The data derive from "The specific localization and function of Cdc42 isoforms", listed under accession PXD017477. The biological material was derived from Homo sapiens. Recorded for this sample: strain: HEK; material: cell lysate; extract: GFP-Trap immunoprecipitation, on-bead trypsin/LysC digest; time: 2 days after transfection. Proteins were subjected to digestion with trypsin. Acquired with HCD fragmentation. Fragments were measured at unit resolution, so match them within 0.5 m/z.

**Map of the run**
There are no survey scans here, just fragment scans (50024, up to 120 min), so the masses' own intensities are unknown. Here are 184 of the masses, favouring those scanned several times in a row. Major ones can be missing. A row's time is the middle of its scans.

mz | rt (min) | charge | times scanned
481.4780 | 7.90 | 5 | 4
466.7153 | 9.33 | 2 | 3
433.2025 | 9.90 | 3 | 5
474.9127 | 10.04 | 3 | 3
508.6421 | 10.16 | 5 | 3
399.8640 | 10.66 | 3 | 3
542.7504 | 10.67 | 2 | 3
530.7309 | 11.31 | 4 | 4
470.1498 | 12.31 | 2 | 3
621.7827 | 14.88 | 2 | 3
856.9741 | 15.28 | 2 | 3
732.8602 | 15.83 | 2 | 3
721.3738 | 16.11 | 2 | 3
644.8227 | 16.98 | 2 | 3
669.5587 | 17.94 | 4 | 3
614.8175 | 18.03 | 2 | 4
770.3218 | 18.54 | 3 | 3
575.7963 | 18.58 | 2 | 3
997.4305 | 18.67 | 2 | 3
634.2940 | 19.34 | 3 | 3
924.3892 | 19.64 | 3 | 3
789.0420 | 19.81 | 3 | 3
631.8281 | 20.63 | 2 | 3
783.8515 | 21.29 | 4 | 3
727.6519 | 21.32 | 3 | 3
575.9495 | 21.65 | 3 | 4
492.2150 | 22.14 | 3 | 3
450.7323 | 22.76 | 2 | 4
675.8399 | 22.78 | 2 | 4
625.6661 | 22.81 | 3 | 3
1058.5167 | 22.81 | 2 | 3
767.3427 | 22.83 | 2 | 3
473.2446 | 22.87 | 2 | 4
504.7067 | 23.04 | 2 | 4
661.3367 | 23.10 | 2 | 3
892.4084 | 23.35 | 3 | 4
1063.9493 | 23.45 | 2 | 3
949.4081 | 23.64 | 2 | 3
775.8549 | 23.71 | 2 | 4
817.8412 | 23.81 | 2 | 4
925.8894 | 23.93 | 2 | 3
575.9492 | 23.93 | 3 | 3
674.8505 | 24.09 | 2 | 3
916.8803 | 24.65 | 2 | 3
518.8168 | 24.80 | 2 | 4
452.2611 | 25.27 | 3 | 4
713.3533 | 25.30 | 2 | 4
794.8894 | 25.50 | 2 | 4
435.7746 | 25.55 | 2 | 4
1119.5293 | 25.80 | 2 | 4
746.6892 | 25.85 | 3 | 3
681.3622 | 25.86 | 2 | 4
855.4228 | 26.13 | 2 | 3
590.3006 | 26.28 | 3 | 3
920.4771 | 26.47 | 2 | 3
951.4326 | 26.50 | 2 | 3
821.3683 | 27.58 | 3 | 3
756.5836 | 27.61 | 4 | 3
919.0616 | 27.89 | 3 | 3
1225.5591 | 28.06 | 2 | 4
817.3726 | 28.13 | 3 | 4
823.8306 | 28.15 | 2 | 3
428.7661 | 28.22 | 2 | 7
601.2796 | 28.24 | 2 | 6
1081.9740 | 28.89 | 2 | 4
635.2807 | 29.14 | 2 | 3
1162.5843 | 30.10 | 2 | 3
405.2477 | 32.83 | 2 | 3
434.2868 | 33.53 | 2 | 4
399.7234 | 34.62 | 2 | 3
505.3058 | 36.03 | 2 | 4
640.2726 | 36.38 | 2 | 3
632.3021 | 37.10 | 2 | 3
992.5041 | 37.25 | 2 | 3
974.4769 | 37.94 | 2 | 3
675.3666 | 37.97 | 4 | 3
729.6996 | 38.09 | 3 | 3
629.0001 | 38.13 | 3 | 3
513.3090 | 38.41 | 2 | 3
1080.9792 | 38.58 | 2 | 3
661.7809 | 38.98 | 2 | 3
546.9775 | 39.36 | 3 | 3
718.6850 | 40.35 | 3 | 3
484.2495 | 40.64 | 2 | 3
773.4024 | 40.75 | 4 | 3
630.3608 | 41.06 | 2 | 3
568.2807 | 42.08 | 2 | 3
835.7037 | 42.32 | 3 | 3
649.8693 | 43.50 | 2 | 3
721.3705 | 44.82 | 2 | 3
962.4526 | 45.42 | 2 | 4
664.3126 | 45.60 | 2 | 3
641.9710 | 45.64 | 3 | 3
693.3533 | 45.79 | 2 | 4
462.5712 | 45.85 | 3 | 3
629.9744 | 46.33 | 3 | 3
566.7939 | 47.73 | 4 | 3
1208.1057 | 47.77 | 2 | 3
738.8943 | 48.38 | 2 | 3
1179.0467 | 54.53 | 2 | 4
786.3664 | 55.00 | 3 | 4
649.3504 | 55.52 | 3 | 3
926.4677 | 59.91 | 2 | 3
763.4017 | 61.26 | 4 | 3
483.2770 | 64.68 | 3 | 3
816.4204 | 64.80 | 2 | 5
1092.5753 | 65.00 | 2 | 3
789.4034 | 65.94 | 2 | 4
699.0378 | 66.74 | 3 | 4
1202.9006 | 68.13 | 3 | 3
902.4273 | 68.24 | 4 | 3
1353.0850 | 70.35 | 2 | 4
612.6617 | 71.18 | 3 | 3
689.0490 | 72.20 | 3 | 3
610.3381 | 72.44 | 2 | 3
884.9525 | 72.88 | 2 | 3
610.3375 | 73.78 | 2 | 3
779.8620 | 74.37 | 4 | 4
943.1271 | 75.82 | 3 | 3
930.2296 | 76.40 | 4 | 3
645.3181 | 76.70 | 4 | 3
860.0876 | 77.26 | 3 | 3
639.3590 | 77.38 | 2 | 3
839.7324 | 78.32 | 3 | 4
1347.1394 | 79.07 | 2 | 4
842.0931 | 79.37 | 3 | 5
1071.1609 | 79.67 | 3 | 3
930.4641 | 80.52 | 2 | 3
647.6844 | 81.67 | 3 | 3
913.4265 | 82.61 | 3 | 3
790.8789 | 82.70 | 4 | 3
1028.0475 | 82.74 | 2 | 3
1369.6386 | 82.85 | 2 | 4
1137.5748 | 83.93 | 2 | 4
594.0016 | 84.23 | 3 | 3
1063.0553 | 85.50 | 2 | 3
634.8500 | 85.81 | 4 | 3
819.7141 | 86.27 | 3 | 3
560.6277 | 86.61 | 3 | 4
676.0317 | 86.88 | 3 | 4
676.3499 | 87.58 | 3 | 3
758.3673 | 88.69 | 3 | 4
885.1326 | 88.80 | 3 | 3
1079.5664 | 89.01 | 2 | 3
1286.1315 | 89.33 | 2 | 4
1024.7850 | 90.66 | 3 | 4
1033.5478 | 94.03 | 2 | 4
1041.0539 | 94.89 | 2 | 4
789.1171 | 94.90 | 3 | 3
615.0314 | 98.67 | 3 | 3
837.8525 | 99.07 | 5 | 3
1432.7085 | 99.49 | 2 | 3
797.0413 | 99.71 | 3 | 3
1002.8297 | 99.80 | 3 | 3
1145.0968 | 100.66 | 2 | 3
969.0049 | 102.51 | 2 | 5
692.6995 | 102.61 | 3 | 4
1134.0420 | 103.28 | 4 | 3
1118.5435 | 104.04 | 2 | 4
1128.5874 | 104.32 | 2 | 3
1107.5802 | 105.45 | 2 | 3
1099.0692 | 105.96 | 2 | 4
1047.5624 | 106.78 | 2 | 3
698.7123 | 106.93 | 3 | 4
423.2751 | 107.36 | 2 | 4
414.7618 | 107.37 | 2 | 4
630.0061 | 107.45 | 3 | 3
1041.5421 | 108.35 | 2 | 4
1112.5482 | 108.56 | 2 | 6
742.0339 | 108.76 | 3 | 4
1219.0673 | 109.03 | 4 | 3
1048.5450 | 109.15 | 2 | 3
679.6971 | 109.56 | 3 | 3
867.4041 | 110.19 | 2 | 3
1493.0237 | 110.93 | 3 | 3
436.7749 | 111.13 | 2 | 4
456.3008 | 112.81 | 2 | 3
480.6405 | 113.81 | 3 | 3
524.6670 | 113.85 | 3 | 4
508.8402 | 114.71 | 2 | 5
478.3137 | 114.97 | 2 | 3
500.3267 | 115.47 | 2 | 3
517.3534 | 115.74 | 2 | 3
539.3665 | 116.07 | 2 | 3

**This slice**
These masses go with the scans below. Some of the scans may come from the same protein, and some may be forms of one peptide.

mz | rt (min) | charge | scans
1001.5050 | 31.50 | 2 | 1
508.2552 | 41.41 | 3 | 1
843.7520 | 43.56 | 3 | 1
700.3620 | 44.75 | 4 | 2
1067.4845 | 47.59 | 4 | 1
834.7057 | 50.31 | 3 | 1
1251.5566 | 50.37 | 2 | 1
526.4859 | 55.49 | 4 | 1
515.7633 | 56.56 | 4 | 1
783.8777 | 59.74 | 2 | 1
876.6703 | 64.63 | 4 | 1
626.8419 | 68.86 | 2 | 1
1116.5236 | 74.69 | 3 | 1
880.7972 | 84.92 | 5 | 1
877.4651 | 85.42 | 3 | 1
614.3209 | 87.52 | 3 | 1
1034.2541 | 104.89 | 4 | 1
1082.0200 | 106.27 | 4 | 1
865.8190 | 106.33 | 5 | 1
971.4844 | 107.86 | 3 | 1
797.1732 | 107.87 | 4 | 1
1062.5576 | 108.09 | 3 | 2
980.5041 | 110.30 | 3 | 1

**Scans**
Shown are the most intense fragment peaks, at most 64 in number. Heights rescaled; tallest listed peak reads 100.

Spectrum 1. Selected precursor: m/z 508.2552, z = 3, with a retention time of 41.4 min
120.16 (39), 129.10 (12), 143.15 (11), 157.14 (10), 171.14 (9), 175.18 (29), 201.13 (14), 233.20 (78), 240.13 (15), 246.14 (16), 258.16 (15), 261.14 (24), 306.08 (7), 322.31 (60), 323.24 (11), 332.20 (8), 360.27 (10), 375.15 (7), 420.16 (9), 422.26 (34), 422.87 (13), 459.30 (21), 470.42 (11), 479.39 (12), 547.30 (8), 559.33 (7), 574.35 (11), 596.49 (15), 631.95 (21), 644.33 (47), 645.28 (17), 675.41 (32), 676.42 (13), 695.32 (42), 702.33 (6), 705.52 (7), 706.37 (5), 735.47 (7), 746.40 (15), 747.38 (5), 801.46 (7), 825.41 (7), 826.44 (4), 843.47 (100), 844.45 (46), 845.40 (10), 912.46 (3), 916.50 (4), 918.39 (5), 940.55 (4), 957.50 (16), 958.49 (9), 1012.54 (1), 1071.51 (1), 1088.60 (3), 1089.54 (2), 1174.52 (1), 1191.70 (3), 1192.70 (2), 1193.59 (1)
Best match: LFACMNPATDVGKR
Confidence in the match: 90%
Interpreted peaks: 120.16 [F immonium], 157.14 [y1-H2O], 175.18 [y1], 233.20 [a2], 261.14 [b2], 332.20 [b3], 360.27 [y3], 422.26 [y8++], 459.30 [y4], 470.42 [y9-H2O++], 479.39 [y9++], 574.35 [y5], 596.49 [y11++], 631.95 [y12++], 675.41 [y6], 676.42 [y6 13C], 705.52 [y13++], 746.40 [y7], 747.38 [y7 13C], 825.41 [y8-H2O], 843.47 [y8], 844.45 [y8 13C], 940.55 [y9-NH3], 957.50 [y9], 958.49 [y9 13C], 1088.60 [y10], 1089.54 [y10 13C], 1191.70 [y11], 1192.70 [y11 13C]

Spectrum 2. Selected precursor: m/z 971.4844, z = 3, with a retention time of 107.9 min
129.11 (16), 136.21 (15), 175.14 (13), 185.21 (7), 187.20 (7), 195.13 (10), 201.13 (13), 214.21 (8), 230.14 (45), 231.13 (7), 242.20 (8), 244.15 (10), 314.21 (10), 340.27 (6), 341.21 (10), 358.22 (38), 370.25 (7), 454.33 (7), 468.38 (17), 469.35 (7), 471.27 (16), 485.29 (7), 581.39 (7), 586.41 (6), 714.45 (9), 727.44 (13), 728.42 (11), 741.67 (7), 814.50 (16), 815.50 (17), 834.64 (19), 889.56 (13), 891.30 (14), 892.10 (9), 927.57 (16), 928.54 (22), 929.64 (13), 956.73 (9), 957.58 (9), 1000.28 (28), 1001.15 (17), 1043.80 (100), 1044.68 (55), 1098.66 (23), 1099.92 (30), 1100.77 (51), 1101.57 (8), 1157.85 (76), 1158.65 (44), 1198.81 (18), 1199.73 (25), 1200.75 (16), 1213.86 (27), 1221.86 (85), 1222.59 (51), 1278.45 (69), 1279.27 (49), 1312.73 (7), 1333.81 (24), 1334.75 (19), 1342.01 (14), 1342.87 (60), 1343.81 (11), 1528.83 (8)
Best match: TQQLQDISSMLWTNMAISSVAEFRR
Confidence in the match: 99%
Interpreted peaks: 175.14 [y1], 230.14 [b2], 314.21 [y2-NH3], 341.21 [b3-NH3], 358.22 [b3], 454.33 [b4-NH3], 471.27 [b4], 581.39 [b5-H2O], 714.45 [b6], 741.67 [y13++], 834.64 [y14++], 889.56 [b15++], 891.30 [y15++], 956.73 [y16++], 1000.28 [y17++], 1043.80 [y18++], 1099.92 [y19++], 1157.85 [y20++], 1221.86 [y21++], 1278.45 [y22++], 1342.01 [y23++]

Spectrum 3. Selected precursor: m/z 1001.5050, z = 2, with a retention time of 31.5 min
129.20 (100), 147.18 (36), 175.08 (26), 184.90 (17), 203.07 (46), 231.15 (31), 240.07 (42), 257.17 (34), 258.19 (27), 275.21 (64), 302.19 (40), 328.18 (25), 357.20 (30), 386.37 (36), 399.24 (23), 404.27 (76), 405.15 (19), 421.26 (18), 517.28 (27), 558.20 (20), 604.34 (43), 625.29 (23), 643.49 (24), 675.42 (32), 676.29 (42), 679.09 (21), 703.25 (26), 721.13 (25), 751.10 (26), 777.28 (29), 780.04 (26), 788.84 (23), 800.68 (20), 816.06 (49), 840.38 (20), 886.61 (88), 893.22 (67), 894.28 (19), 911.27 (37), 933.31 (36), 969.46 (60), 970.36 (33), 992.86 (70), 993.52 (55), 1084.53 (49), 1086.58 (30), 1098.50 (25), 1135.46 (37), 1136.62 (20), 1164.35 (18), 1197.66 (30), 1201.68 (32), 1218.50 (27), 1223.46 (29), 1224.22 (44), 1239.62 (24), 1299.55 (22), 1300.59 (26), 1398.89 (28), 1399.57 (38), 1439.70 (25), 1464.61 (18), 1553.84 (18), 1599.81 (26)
Best match: MVAFNNQIDHEVTVEKK
Confidence in the match: 99%
Interpreted peaks: 129.20 [y1-H2O], 147.18 [y1], 203.07 [a2], 231.15 [b2], 257.17 [y2-H2O], 275.21 [y2], 302.19 [b3], 404.27 [y3], 405.15 [y3 13C], 421.26 [a4], 604.34 [y5], 777.28 [a7 or y13++], 886.61 [y15++], 969.46 [y8], 970.36 [y8 13C], 992.86 [parent-H2O++], 1084.53 [y9], 1197.66 [y10], 1299.55 [b11], 1439.70 [y12], 1553.84 [y13]

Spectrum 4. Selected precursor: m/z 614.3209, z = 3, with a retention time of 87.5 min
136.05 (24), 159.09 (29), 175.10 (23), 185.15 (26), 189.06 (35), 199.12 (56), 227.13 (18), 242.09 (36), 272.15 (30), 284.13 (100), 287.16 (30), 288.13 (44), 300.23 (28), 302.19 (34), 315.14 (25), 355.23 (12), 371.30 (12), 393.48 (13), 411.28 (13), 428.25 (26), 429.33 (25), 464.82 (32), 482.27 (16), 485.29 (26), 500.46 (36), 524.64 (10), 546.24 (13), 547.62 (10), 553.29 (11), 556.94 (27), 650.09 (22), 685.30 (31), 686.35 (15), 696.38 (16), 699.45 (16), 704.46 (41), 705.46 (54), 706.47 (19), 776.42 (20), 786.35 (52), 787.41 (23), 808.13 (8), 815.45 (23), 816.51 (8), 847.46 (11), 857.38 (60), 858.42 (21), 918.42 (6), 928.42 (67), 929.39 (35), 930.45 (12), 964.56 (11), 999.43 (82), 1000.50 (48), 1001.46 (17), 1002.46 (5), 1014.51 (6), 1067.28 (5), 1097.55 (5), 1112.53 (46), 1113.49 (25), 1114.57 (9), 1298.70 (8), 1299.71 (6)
Best match: TSLIQWLAAATGNHCVR
Confidence in the match: 90%
Interpreted peaks: 159.09 [W immonium], 175.10 [y1], 189.06 [b2], 272.15 [b5++], 284.13 [b3-H2O], 302.19 [b3], 464.82 [y9++], 500.46 [y10++], 556.94 [y11++], 650.09 [y12++], 685.30 [y6], 686.35 [y6 13C], 786.35 [y7], 787.41 [y7 13C], 857.38 [y8], 858.42 [y8 13C], 928.42 [y9], 929.39 [y9 13C], 999.43 [y10], 1000.50 [y10 13C], 1112.53 [y11], 1113.49 [y11 13C], 1298.70 [y12], 1299.71 [y12 13C]

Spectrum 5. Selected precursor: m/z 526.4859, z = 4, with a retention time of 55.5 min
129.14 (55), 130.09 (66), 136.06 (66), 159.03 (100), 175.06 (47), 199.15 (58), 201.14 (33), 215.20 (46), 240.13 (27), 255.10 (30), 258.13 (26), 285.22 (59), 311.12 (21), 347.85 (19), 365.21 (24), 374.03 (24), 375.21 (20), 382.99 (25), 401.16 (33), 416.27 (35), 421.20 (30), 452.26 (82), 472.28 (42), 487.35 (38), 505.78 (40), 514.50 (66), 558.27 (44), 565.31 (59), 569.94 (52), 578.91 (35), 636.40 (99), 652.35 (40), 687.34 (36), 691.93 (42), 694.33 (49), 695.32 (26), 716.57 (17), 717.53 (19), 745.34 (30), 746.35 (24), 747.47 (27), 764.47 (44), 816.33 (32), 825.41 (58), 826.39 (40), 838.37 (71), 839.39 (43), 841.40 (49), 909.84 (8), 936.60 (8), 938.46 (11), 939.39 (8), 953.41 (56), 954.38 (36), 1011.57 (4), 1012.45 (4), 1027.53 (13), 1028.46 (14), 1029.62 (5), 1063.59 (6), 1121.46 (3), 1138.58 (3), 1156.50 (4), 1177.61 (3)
Best match: FHMAAEEMEWFNNYKR
Confidence in the match: 99%
Interpreted peaks: 136.06 [Y immonium], 159.03 [W immonium], 175.06 [y1], 285.22 [y2-H2O or b2], 347.85 [y5++], 416.27 [b3], 421.20 [y6++], 558.27 [b5], 578.91 [y8++], 687.34 [b6], 694.33 [y5], 695.32 [y5 13C], 816.33 [b7], 841.40 [y6], 909.84 [y14++], 1027.53 [y7], 1138.58 [y8-H2O], 1156.50 [y8]

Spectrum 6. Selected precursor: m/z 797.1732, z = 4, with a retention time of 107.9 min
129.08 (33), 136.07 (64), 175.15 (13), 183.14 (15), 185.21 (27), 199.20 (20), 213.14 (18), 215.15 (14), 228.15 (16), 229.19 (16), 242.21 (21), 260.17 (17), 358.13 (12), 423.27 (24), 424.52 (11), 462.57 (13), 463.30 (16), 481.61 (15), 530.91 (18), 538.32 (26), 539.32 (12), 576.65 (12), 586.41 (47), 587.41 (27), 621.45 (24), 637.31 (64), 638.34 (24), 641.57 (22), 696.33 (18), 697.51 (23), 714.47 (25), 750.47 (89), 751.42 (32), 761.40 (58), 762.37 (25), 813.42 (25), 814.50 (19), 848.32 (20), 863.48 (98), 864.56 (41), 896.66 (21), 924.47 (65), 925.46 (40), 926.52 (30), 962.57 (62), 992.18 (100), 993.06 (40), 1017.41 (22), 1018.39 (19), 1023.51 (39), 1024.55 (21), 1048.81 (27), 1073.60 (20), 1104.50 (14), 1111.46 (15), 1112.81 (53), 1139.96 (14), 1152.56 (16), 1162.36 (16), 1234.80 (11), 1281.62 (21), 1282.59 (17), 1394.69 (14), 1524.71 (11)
Best match: NRFTELYVEELESKEDLQVLIVDYLK
Confidence in the match: 99%
Interpreted peaks: 129.08 [y1-H2O], 136.07 [Y immonium], 242.21 [y2-H2O], 260.17 [y2], 423.27 [y3], 538.32 [y4], 539.32 [y4 13C], 637.31 [y5], 638.34 [y5 13C], 641.57 [b10++], 750.47 [y6], 751.42 [y6 13C], 761.40 [b6], 863.48 [y7], 864.56 [y7 13C], 896.66 [y15++], 924.47 [b7], 925.46 [b7 13C], 962.57 [y8], 992.18 [b16++], 1017.41 [y17++], 1023.51 [b8], 1024.55 [b8 13C], 1048.81 [b17++], 1112.81 [b18++], 1152.56 [b9], 1162.36 [b19++], 1281.62 [b10], 1282.59 [b10 13C], 1394.69 [b11]

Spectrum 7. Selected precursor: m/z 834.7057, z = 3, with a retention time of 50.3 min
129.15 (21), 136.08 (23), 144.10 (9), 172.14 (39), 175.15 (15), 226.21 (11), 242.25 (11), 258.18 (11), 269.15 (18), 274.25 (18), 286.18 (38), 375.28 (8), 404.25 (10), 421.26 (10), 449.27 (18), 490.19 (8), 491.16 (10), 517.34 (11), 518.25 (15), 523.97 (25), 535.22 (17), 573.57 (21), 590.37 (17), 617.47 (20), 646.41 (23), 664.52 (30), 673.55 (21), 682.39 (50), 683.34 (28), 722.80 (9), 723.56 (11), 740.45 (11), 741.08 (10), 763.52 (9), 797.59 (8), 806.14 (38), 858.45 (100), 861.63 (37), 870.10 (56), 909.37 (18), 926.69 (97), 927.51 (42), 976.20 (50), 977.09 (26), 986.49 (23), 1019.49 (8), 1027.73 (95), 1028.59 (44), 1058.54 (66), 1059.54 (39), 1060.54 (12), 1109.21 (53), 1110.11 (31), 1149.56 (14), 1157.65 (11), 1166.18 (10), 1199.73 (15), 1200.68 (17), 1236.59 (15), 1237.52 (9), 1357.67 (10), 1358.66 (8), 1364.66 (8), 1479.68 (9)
Best match: NGNYCVLQMDQSYKPDENEVR
Confidence in the match: 90%
Interpreted peaks: 136.08 [Y immonium], 144.10 [a2], 172.14 [b2], 175.15 [y1], 258.18 [a3], 269.15 [b3-NH3], 274.25 [y2], 286.18 [b3], 421.26 [a4], 449.27 [b4], 517.34 [y4], 535.22 [b5-NH3], 646.41 [y5], 740.45 [y12++], 806.14 [y13++], 858.45 [y7], 870.10 [y14++], 926.69 [y15++], 976.20 [y16++], 986.49 [y8], 1027.73 [y17++], 1109.21 [y18++], 1149.56 [y9], 1166.18 [y19++], 1236.59 [y10], 1237.52 [y10 13C], 1364.66 [y11], 1479.68 [y12]

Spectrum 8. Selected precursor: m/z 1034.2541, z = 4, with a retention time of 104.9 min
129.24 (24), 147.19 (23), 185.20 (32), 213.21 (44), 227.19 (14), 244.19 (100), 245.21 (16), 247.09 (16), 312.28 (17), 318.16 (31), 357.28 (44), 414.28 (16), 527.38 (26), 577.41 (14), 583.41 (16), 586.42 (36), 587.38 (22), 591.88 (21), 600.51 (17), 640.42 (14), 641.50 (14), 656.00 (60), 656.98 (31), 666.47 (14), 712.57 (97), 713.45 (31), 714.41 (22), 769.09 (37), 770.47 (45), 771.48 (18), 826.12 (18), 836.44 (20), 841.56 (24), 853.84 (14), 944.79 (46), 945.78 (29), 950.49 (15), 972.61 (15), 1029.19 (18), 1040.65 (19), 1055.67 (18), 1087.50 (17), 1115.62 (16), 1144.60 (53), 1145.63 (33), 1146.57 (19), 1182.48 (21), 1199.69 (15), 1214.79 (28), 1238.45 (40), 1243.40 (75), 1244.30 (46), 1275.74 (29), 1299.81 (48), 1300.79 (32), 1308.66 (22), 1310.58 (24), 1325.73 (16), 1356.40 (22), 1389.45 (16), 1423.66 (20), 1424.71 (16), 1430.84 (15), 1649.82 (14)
Best match: RQEYMQNCEQLLLGSSQAFQHVGQTLGDMAGQEVLPK
Confidence in the match: 90%
Interpreted peaks: 147.19 [y1], 227.19 [y2-NH3], 244.19 [y2], 357.28 [y3], 414.28 [b3], 527.38 [b8++], 577.41 [b4], 591.88 [b9++], 656.00 [b10++], 712.57 [b11++], 713.45 [y6], 769.09 [b12++], 770.47 [y7], 771.48 [y7 13C], 836.44 [b6], 841.56 [y8], 853.84 [b14++], 950.49 [b7], 972.61 [y9], 1040.65 [b18++], 1087.50 [y10], 1144.60 [y11], 1145.63 [y11 13C], 1182.48 [b9], 1214.79 [y23++], 1243.40 [y24++], 1299.81 [y25++], 1310.58 [b10], 1356.40 [y26++], 1423.66 [b11], 1424.71 [b11 13C], 1649.82 [b13 or y31++]

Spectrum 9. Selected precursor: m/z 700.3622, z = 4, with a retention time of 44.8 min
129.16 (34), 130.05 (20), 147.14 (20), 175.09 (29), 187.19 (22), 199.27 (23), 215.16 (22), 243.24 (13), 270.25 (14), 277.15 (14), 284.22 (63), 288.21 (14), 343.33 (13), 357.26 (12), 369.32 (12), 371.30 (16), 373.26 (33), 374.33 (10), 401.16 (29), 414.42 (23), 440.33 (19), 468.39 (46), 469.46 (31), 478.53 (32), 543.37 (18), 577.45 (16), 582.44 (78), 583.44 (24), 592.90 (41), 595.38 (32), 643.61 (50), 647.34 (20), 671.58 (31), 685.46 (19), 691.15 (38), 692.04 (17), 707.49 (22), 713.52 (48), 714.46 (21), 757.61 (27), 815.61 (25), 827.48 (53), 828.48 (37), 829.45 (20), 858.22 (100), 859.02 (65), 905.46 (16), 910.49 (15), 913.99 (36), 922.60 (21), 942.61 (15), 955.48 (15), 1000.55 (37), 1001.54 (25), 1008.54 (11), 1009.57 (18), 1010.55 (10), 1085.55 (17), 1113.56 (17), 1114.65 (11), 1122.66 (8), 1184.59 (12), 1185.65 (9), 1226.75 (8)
Best match: LRVVNMNQQSDTADLLGGYKPVDHK
Confidence in the match: 99%
Interpreted peaks: 129.16 [y1-H2O], 147.14 [y1], 270.25 [b2], 284.22 [y2], 357.26 [b6++], 369.32 [b3], 414.42 [b7++], 468.39 [b4], 478.53 [b8++], 582.44 [b5], 583.44 [b5 13C], 595.38 [y5], 643.61 [b11++], 671.58 [y12++], 713.52 [b6], 714.46 [b6 13C], 757.61 [y14++], 827.48 [b7], 858.22 [y16++], 922.60 [y17++], 955.48 [b8], 1000.55 [y9], 1001.54 [y9 13C], 1113.56 [y10], 1114.65 [y10 13C], 1226.75 [y11]

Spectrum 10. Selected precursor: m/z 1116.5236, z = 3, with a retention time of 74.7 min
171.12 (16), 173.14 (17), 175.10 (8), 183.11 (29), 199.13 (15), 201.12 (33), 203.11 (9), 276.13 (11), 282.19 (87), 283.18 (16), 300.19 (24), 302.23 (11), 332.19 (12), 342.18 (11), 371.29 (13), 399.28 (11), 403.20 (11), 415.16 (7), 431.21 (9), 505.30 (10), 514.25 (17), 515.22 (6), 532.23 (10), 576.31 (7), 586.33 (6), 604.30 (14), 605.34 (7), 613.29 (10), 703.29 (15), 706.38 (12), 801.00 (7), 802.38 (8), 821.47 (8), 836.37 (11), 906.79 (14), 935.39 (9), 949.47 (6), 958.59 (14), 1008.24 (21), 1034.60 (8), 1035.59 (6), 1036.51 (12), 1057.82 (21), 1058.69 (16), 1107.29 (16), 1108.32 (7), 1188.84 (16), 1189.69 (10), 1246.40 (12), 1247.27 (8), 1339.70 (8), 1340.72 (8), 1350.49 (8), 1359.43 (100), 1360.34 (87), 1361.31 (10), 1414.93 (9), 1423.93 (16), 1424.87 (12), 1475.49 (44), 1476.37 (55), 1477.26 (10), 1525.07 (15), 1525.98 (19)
Best match: VTVVCEPEDYVVVSTEMQSSESKDTSLETR
Confidence in the match: 90%
Interpreted peaks: 173.14 [a2], 175.10 [y1], 183.11 [b2-H2O], 201.12 [b2], 203.11 [y3++], 276.13 [y2], 282.19 [b3-H2O], 300.19 [b3], 371.29 [a4], 399.28 [b4], 613.29 [b6-H2O], 706.38 [y6], 821.47 [y7], 906.79 [y24+++ or y16-NH3++], 958.59 [y17++], 1008.24 [y18++], 1036.51 [y9], 1057.82 [y19++], 1107.29 [y20++], 1188.84 [y21++], 1246.40 [y22++], 1339.70 [y12], 1340.72 [y12 13C], 1359.43 [y24++], 1423.93 [y25++], 1475.49 [y26++], 1525.07 [y27++]

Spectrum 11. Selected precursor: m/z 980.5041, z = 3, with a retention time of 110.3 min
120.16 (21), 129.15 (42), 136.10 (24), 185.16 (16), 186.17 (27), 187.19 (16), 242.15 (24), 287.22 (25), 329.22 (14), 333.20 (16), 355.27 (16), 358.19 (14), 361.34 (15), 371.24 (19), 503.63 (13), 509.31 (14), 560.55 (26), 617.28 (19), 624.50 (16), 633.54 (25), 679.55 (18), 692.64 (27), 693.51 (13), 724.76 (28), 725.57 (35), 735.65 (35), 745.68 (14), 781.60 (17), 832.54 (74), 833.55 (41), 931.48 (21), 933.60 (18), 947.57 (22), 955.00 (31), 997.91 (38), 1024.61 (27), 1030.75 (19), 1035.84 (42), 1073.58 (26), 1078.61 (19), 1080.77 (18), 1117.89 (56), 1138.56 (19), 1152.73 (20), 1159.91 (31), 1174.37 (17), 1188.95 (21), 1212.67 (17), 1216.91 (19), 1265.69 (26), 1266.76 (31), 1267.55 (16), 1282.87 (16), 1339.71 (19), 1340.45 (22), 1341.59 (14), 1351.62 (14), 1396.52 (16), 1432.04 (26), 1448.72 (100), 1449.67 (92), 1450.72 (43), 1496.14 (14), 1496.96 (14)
Best match: NAFFKDLTSIQLLPSGEMDPNFISVR
Confidence in the match: 99%
Interpreted peaks: 120.16 [F immonium], 186.17 [b2], 333.20 [b3], 361.34 [y3], 633.54 [b11++], 735.65 [y6], 781.60 [y14++], 832.54 [y7], 833.55 [y7 13C], 931.48 [b17++], 947.57 [y8], 1024.61 [b9], 1078.61 [y9], 1159.91 [b21++], 1265.69 [b11], 1351.62 [y12], 1448.72 [y13], 1449.67 [y13 13C]

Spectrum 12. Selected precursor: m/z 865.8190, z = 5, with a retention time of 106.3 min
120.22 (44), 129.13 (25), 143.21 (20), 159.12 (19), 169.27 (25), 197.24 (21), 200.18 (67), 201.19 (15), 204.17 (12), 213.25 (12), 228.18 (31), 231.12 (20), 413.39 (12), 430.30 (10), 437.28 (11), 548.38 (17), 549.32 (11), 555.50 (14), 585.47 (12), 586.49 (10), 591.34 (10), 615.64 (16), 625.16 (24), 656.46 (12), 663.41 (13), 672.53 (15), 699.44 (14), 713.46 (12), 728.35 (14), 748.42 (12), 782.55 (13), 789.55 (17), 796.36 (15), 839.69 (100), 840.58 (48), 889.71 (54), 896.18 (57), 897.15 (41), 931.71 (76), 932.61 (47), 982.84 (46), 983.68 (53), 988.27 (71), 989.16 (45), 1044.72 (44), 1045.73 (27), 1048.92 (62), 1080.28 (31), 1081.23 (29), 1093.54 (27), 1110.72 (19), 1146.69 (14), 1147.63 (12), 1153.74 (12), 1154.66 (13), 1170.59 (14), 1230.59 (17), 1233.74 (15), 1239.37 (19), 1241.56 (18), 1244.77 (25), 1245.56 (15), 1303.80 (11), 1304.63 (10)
Best match: NLSDIRGPSTEATEFTEGNFAILALGGGYLHWGHFEMMR
Confidence in the match: 99%
Interpreted peaks: 120.22 [F immonium], 159.12 [W immonium], 200.18 [a2], 228.18 [b2], 430.30 [b4], 437.28 [y3], 699.44 [b6], 713.46 [y5], 782.55 [y12++], 839.69 [y14++], 896.18 [y15++], 931.71 [y16++], 988.27 [y17++], 1044.72 [y18++], 1080.28 [y19++], 1093.54 [y8], 1110.72 [b21-H2O++], 1153.74 [y20++], 1170.59 [b11], 1230.59 [y9], 1239.37 [y22++], 1241.56 [b12], 1303.80 [y23++]

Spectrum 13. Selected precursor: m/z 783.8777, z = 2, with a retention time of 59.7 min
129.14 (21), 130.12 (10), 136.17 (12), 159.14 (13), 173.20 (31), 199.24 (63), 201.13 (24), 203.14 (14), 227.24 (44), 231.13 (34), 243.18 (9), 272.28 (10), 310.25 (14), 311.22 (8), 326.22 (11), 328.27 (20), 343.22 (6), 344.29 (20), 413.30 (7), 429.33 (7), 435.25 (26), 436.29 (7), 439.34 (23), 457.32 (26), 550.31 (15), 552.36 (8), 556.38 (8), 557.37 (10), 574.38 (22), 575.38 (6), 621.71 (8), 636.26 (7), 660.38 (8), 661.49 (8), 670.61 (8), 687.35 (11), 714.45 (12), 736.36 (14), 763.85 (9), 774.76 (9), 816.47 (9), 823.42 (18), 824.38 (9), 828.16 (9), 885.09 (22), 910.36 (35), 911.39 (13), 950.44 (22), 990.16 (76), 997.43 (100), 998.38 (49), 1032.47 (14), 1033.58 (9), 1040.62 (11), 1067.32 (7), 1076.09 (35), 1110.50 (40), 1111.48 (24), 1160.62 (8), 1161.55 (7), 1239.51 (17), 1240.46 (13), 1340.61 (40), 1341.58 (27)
Best match: LLTEISSSWDGCQK
Confidence in the match: 90%
Interpreted peaks: 129.14 [y1-H2O], 159.14 [W immonium], 199.24 [a2], 227.24 [b2], 310.25 [b3-H2O], 328.27 [b3], 429.33 [a4], 435.25 [y4], 436.29 [y4 13C], 439.34 [b4-H2O], 457.32 [b4], 550.31 [y5], 552.36 [b5-H2O], 736.36 [y6], 774.76 [parent-H2O++], 823.42 [y7], 824.38 [y7 13C], 910.36 [y8], 911.39 [y8 13C], 997.43 [y9], 998.38 [y9 13C], 1110.50 [y10], 1111.48 [y10 13C], 1239.51 [y11], 1240.46 [y11 13C], 1340.61 [y12], 1341.58 [y12 13C]

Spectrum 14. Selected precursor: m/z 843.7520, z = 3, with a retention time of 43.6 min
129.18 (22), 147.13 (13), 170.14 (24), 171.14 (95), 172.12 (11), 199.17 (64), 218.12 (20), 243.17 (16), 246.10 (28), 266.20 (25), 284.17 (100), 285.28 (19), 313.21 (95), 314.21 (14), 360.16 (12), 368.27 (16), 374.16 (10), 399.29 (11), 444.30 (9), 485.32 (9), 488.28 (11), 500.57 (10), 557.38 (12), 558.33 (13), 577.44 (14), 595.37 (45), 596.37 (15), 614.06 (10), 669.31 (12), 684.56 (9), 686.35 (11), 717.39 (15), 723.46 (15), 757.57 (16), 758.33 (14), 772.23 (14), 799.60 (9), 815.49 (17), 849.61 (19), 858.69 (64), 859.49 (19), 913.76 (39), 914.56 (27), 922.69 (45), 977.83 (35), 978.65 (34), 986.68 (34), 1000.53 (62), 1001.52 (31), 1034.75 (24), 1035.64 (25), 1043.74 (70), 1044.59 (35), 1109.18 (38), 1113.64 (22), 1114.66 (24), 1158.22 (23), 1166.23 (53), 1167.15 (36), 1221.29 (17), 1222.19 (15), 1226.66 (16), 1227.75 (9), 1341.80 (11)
Against scan 9, this peptide measures about 269.19 Da lighter. The peaks in common include that scan's y2, y5, y9, y10, y11, y14++, y16++ and y17++. Shifted by that mass: scan 9's b4 to 199.17 (b2 here), b5 to 313.21 (b3 here), b6 to 444.30 (b4 here), b7 to 558.33 (b5 here), b8 to 686.35 (b6 here).
Best match: VVNMNQQSDTADLLGGYKPVDHK
Confidence in the match: 99%
Interpreted peaks: 129.18 [y1-H2O], 147.13 [y1], 171.14 [a2], 199.17 [b2], 266.20 [y2-H2O], 284.17 [y2], 313.21 [b3], 399.29 [y3], 444.30 [b4], 557.38 [y10++], 558.33 [b5], 595.37 [y5], 596.37 [y5 13C], 614.06 [y11++], 669.31 [b6-NH3], 686.35 [b6], 723.46 [y6], 757.57 [y14++], 849.61 [y16-H2O++], 858.69 [y16++], 922.69 [y17++], 986.68 [y18++], 1000.53 [y9], 1001.52 [y9 13C], 1043.74 [y19++], 1109.18 [y20++], 1113.64 [y10], 1114.66 [b21-H2O++], 1166.23 [y21++], 1226.66 [y11], 1227.75 [y11 13C], 1341.80 [y12]

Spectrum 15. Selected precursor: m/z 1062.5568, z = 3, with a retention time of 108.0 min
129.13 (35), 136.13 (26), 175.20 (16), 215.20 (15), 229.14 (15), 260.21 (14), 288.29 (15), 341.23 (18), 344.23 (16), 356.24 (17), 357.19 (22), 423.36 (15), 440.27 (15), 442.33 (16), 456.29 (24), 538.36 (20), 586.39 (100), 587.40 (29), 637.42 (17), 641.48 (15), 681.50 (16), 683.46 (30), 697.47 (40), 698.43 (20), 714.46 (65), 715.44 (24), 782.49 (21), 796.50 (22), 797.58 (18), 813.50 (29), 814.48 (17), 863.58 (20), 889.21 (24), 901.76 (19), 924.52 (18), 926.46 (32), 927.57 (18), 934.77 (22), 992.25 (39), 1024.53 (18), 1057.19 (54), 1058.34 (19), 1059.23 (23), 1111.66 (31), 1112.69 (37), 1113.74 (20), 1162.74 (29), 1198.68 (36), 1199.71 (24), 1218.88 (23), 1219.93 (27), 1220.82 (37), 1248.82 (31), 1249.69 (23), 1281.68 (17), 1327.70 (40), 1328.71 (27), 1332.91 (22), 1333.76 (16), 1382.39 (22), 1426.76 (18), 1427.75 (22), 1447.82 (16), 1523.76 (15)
Same neutral mass as scan 6, at another charge and at about the same time. The peaks in common include that scan's b10++, b16++, b18++, y2, y3, y4, y5 and y7.
Best match: NRFTELYVEELESKEDLQVLIVDYLK
Confidence in the match: 99%
Interpreted peaks: 129.13 [y1-H2O], 136.13 [Y immonium], 260.21 [y2], 423.36 [y3], 538.36 [y4], 637.42 [y5], 641.48 [b10++], 863.58 [y7], 924.52 [b7], 934.77 [b15++], 992.25 [b16++], 1112.69 [b18++], 1218.88 [b20++], 1281.68 [b10], 1382.39 [b23++], 1447.82 [y12], 1523.76 [b12]

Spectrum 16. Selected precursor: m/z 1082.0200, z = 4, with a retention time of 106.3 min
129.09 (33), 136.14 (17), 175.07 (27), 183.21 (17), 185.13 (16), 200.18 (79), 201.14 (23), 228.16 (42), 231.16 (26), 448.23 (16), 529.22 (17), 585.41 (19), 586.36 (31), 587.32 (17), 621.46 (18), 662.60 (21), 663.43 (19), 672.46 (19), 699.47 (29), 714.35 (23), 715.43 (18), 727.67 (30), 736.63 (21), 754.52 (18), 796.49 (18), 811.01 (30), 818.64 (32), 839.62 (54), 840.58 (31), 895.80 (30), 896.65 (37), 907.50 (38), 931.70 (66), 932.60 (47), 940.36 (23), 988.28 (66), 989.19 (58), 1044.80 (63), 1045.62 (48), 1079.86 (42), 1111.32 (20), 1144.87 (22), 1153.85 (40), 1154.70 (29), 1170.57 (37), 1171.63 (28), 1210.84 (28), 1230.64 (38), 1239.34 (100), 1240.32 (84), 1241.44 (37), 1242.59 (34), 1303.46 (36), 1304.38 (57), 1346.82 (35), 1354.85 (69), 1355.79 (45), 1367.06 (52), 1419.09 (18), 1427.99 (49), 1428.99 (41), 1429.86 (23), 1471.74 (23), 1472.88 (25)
Same neutral mass as scan 12, at another charge and at about the same time. Shared peaks include scan 12's y14++, y16++, y17++, y18++, y19++, y20++, y22++ and y23++.
Best match: NLSDIRGPSTEATEFTEGNFAILALGGGYLHWGHFEMMR
Confidence in the match: 99%
Interpreted peaks: 136.14 [Y immonium], 175.07 [y1], 200.18 [a2], 228.16 [b2], 621.46 [b12++], 699.47 [b6], 736.63 [b14++], 811.01 [y13++], 839.62 [y14++], 907.50 [y7], 931.70 [y16++], 940.36 [b9], 988.28 [y17++], 1044.80 [y18++], 1079.86 [y19++], 1144.87 [y20-H2O++], 1153.85 [y20++], 1170.57 [b11], 1171.63 [b11 13C], 1210.84 [y21++], 1230.64 [y9], 1239.34 [y22++], 1303.46 [y23++], 1367.06 [y37+++], 1427.99 [y25++], 1471.74 [b14], 1472.88 [b14 13C]

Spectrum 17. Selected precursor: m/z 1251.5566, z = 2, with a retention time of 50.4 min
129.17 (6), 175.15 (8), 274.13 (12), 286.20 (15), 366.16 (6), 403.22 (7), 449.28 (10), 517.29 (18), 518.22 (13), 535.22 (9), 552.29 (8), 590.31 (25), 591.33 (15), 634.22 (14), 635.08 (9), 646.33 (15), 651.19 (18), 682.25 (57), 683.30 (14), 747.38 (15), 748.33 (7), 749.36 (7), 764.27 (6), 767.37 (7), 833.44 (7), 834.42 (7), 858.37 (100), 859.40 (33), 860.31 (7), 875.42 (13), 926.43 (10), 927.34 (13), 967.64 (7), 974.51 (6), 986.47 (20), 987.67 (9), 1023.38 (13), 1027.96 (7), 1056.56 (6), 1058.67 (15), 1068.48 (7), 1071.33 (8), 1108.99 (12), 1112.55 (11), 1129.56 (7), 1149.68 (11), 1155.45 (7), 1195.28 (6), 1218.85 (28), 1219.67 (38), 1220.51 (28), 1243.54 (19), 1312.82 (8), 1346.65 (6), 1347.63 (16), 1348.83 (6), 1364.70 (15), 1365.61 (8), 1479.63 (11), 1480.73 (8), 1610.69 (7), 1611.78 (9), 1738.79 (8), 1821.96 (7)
Same neutral mass as scan 7, at another charge and at about the same time. The peaks in common include that scan's y7, y8, y9, y11, y12, y15++, y17++ and y18++.
Best match: NGNYCVLQMDQSYKPDENEVR
Confidence in the match: 90%
Interpreted peaks: 175.15 [y1], 274.13 [y2], 286.20 [b3], 403.22 [y3], 449.28 [b4], 517.29 [y4], 535.22 [b5-NH3], 552.29 [b5], 634.22 [b6-NH3], 646.33 [y5], 651.19 [b6], 747.38 [b7-NH3], 748.33 [b7-NH3 13C], 764.27 [b7], 858.37 [y7], 859.40 [y7 13C], 875.42 [b8-NH3], 926.43 [y15++], 986.47 [y8], 987.67 [y8 13C], 1023.38 [b9], 1027.96 [y17++], 1108.99 [y18++], 1149.68 [y9], 1243.54 [parent-NH3++], 1346.65 [y11-H2O], 1347.63 [y11-NH3], 1348.83 [y11-NH3 13C], 1364.70 [y11], 1365.61 [y11 13C], 1479.63 [y12], 1480.73 [y12 13C], 1610.69 [y13], 1611.78 [y13 13C], 1738.79 [y14]

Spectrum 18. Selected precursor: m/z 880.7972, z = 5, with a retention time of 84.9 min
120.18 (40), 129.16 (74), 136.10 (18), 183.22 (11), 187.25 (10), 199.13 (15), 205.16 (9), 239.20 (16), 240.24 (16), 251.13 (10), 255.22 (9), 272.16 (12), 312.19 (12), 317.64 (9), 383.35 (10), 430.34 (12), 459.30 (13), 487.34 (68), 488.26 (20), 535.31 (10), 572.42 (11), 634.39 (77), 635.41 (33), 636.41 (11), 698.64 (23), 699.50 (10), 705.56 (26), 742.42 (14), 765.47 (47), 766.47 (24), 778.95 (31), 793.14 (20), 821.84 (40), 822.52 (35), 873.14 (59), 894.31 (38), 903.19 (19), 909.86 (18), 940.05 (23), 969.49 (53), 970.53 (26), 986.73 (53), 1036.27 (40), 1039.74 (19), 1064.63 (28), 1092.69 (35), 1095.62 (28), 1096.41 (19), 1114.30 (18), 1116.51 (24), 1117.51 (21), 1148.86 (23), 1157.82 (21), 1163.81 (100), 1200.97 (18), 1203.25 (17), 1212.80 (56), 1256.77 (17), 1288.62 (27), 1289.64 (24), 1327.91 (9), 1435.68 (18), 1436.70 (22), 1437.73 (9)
Best match: KQYDTYGEEGLKDGHQSSHGDIFSHFFGDFGFMFGGTPR isolated at M+1
Confidence in the match: 85%
Interpreted peaks: 120.18 [F immonium], 129.16 [b2++], 136.10 [Y immonium], 187.25 [y3++], 239.20 [b2-H2O], 240.24 [b2-NH3], 255.22 [y2-NH3], 272.16 [y2], 317.64 [y6++], 383.35 [y7++], 430.34 [y4], 487.34 [y5], 488.26 [y5 13C], 535.31 [b4], 634.39 [y6], 635.41 [y6 13C], 765.47 [y7], 766.47 [y7 13C], 793.14 [b14++ or y21+++], 821.84 [y22+++], 894.31 [b24+++], 940.05 [b25+++], 969.49 [y9], 970.53 [y9 13C], 1116.51 [y10], 1117.51 [y10 13C], 1200.97 [y33+++], 1288.62 [y12], 1289.64 [y12 13C], 1435.68 [y13], 1436.70 [y26++]

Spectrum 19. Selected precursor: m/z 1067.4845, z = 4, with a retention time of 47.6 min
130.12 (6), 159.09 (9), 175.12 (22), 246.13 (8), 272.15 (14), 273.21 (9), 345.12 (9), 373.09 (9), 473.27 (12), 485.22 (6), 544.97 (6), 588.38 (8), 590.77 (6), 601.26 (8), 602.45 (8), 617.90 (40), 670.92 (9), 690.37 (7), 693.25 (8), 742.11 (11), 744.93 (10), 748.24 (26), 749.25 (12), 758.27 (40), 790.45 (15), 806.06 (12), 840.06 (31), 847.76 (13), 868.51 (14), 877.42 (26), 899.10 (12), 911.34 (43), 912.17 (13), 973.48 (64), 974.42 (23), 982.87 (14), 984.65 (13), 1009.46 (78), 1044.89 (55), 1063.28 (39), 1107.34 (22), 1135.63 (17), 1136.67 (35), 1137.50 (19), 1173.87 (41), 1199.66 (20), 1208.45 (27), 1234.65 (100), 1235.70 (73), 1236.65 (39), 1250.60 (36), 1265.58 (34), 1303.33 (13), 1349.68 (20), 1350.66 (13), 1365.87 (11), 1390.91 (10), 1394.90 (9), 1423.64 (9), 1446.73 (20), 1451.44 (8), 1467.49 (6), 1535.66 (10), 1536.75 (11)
Best match: RRGPGTPGPVARPSYSSFTQGDSWGEGEVDEEEGCDQVAR isolated at M+1
Confidence in the match: 40%
Interpreted peaks: 159.09 [W immonium], 175.12 [y1], 246.13 [y2], 345.12 [y3], 473.27 [y4], 588.38 [y5], 748.24 [y7], 749.25 [y7 13C], 758.27 [b22+++], 868.51 [b25+++], 877.42 [y8], 911.34 [b26+++], 973.48 [b28+++], 1044.89 [b30+++], 1135.63 [y10], 1136.67 [b22++], 1173.87 [b33+++], 1250.60 [y11], 1265.58 [b36+++], 1349.68 [y12], 1350.66 [y12 13C], 1394.90 [b27++], 1535.66 [y14], 1536.75 [y14 13C]

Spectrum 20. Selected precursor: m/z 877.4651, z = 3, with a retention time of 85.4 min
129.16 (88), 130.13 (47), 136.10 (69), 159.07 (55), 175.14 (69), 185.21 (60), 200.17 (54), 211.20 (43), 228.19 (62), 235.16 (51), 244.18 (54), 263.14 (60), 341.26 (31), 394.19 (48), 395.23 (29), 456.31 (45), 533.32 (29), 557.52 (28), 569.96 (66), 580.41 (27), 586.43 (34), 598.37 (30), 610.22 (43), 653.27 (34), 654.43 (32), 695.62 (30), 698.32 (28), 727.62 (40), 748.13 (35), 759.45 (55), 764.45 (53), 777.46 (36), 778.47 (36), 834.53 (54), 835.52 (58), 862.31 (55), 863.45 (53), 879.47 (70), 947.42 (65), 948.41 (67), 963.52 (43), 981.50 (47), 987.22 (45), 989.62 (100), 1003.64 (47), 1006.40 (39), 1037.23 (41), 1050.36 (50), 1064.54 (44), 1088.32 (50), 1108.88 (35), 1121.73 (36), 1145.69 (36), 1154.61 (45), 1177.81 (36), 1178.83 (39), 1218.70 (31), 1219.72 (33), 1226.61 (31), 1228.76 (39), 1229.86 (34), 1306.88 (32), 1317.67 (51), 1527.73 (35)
Best match: ALRDAGLAVRDVSELTGFPEMLGGR
Confidence in the match: 99%
Interpreted peaks: 175.14 [y1], 185.21 [b2], 341.26 [b3], 456.31 [b4], 533.32 [y5], 580.41 [y11-H2O++], 727.62 [b14++], 759.45 [y7], 764.45 [y22+++], 834.53 [b16++], 963.52 [y9], 1064.54 [y10], 1088.32 [y21++], 1145.69 [y22++], 1177.81 [y11], 1228.76 [b24++], 1306.88 [y12]

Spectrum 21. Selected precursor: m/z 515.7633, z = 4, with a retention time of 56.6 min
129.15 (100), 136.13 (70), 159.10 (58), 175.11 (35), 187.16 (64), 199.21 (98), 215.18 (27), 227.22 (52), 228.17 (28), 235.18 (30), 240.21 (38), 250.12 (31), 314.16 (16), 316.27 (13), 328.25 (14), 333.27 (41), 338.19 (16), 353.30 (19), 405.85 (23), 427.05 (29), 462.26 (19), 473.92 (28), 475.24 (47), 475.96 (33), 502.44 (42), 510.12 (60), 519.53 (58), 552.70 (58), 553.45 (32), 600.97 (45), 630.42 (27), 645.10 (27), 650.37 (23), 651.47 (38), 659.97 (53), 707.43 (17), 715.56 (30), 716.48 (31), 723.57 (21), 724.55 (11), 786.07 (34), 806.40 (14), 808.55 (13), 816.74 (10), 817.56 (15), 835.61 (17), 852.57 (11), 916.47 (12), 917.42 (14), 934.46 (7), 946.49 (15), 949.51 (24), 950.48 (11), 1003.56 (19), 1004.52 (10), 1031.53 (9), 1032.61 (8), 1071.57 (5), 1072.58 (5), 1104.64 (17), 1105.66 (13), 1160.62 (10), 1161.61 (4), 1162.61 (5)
Best match: LNYVKEELHQLQCEWK
Confidence in the match: 90%
Interpreted peaks: 129.15 [y1-H2O], 136.13 [Y immonium], 159.10 [W immonium], 316.27 [y2-NH3], 333.27 [y2], 462.26 [y3], 786.07 [y12++], 806.40 [y6], 835.61 [y13++], 916.47 [y7-H2O], 917.42 [y7-NH3 or y14++], 934.46 [y7], 1071.57 [y8]

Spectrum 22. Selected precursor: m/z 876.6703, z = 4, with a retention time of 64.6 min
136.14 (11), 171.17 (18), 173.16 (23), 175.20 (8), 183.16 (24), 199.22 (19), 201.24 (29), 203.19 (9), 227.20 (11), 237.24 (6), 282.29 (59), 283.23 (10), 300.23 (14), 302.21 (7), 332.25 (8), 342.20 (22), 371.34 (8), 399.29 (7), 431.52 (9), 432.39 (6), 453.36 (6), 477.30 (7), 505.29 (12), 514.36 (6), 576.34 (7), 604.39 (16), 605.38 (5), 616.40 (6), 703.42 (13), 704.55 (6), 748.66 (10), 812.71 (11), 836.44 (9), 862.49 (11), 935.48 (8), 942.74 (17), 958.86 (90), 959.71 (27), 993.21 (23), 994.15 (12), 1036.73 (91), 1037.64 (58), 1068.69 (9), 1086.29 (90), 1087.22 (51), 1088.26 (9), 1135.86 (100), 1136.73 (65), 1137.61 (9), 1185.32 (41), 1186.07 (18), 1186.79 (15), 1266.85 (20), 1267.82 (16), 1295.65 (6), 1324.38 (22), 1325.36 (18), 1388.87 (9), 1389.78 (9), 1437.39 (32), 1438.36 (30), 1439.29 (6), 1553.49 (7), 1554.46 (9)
Relative to scan 10, this peptide measures about 156.10 Da heavier. Recurring here: scan 10's b2, b3, b4 and y1. Shifted by that mass, divided by the ion's charge: that scan's y6 to 862.49 (y7 here), y17++ to 1036.73 (y18++ here), y18++ to 1086.29 (y19++ here), y20++ to 1185.32 (y21++ here), y21++ to 1266.85 (y22++ here).
Best match: VTVVCEPEDYVVVSTEMQSSESKDTSLETRR
Confidence in the match: 90%
Interpreted peaks: 136.14 [Y immonium], 173.16 [a2], 175.20 [y1], 183.16 [b2-H2O], 201.24 [b2], 282.29 [b3-H2O], 300.23 [b3], 371.34 [a4], 399.29 [b4], 748.66 [y13++], 812.71 [y14++], 862.49 [y7], 942.74 [y16++], 958.86 [y25+++], 993.21 [y17++], 1036.73 [y18++], 1086.29 [y19++], 1135.86 [y20++ or y30+++], 1185.32 [y21++], 1266.85 [y22++], 1324.38 [y23++], 1388.87 [y24++], 1437.39 [y25++], 1553.49 [y27++]

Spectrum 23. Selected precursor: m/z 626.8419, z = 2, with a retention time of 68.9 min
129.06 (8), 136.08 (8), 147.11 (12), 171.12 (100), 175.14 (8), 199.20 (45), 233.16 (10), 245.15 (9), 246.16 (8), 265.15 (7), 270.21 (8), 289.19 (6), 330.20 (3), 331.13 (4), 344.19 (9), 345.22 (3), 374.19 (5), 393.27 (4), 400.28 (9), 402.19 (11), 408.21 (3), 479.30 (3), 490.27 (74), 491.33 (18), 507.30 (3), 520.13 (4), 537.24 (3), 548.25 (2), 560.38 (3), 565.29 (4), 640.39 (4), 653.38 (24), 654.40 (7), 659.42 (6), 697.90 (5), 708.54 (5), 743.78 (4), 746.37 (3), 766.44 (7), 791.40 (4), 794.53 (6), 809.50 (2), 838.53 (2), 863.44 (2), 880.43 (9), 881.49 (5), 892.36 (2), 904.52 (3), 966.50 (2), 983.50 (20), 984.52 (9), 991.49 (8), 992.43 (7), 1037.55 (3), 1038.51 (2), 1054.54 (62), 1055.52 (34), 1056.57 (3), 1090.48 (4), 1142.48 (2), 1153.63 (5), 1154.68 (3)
Best match: VVACNLYPFVK
Confidence in the match: 90%
Interpreted peaks: 129.06 [y1-H2O], 136.08 [Y immonium], 147.11 [y1], 171.12 [a2], 199.20 [b2], 246.16 [y2], 270.21 [b3], 393.27 [y3], 490.27 [y4], 491.33 [y4 13C], 653.38 [y5], 654.40 [y5 13C], 746.37 [b7-NH3], 766.44 [y6], 863.44 [y7-NH3], 880.43 [y7], 881.49 [y7 13C], 966.50 [y8-NH3], 983.50 [y8], 984.52 [y8 13C], 1037.55 [y9-NH3], 1038.51 [y9-NH3 13C], 1054.54 [y9], 1055.52 [y9 13C], 1153.63 [y10], 1154.68 [y10 13C]

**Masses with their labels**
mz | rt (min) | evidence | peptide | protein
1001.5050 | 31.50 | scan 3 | MVAFNNQIDHEVTVEKK | MDN1
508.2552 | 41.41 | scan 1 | LFACMNPATDVGKR | MDN1
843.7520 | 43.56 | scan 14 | VVNMNQQSDTADLLGGYKPVDHK | MDN1
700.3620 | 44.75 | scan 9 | LRVVNMNQQSDTADLLGGYKPVDHK | MDN1
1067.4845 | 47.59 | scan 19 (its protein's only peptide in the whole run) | RRGPGTPGPVARPSYSSFTQGDSWGEGEVDEEEGCDQVAR isolated at M+1 (only a guess) | ARL6IP6, if the peptide is right (rests on one peptide)
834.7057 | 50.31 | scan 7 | NGNYCVLQMDQSYKPDENEVR | ATIC
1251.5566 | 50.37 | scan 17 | NGNYCVLQMDQSYKPDENEVR | ATIC
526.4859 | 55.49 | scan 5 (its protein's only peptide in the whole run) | FHMAAEEMEWFNNYKR | GINS1 (rests on one peptide)
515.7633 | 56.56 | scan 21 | LNYVKEELHQLQCEWK | MDN1
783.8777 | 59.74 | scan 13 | LLTEISSSWDGCQK | MDN1
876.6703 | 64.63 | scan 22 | VTVVCEPEDYVVVSTEMQSSESKDTSLETRR | ATIC
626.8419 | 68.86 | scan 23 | VVACNLYPFVK | ATIC
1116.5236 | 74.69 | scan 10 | VTVVCEPEDYVVVSTEMQSSESKDTSLETR | ATIC
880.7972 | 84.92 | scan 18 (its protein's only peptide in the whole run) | KQYDTYGEEGLKDGHQSSHGDIFSHFFGDFGFMFGGTPR isolated at M+1 | DNAJB11 (rests on one peptide)
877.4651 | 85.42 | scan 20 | ALRDAGLAVRDVSELTGFPEMLGGR | ATIC
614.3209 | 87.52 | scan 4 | TSLIQWLAAATGNHCVR | MDN1
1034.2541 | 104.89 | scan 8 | RQEYMQNCEQLLLGSSQAFQHVGQTLGDMAGQEVLPK | MDN1
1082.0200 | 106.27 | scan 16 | NLSDIRGPSTEATEFTEGNFAILALGGGYLHWGHFEMMR | MRPL16
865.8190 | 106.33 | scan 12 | NLSDIRGPSTEATEFTEGNFAILALGGGYLHWGHFEMMR | MRPL16
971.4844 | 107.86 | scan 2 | TQQLQDISSMLWTNMAISSVAEFRR | MDN1
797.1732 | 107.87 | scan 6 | NRFTELYVEELESKEDLQVLIVDYLK | MDN1
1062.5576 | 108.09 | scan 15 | NRFTELYVEELESKEDLQVLIVDYLK | MDN1
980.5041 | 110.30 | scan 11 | NAFFKDLTSIQLLPSGEMDPNFISVR | RAB3GAP2

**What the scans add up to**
- Scans 1, 2, 3, 4, 6, 8, 9, 13, 14, 15 and 21: 10 peptides of Midasin (MDN1, Q9NU22). These scans cover residues 698-722, 879-892, 900-925, 1091-1107, 1920-1936, 3105-3129, 3155-3191, 3251-3266 and 4181-4194 of its 5596 residues.
- Scans 7, 10, 17, 20, 22 and 23: 5 peptides of Bifunctional purine biosynthesis protein ATIC (ATIC, P31939). These scans cover residues 40-64, 98-108, 142-172 and 359-379 of its 592 residues.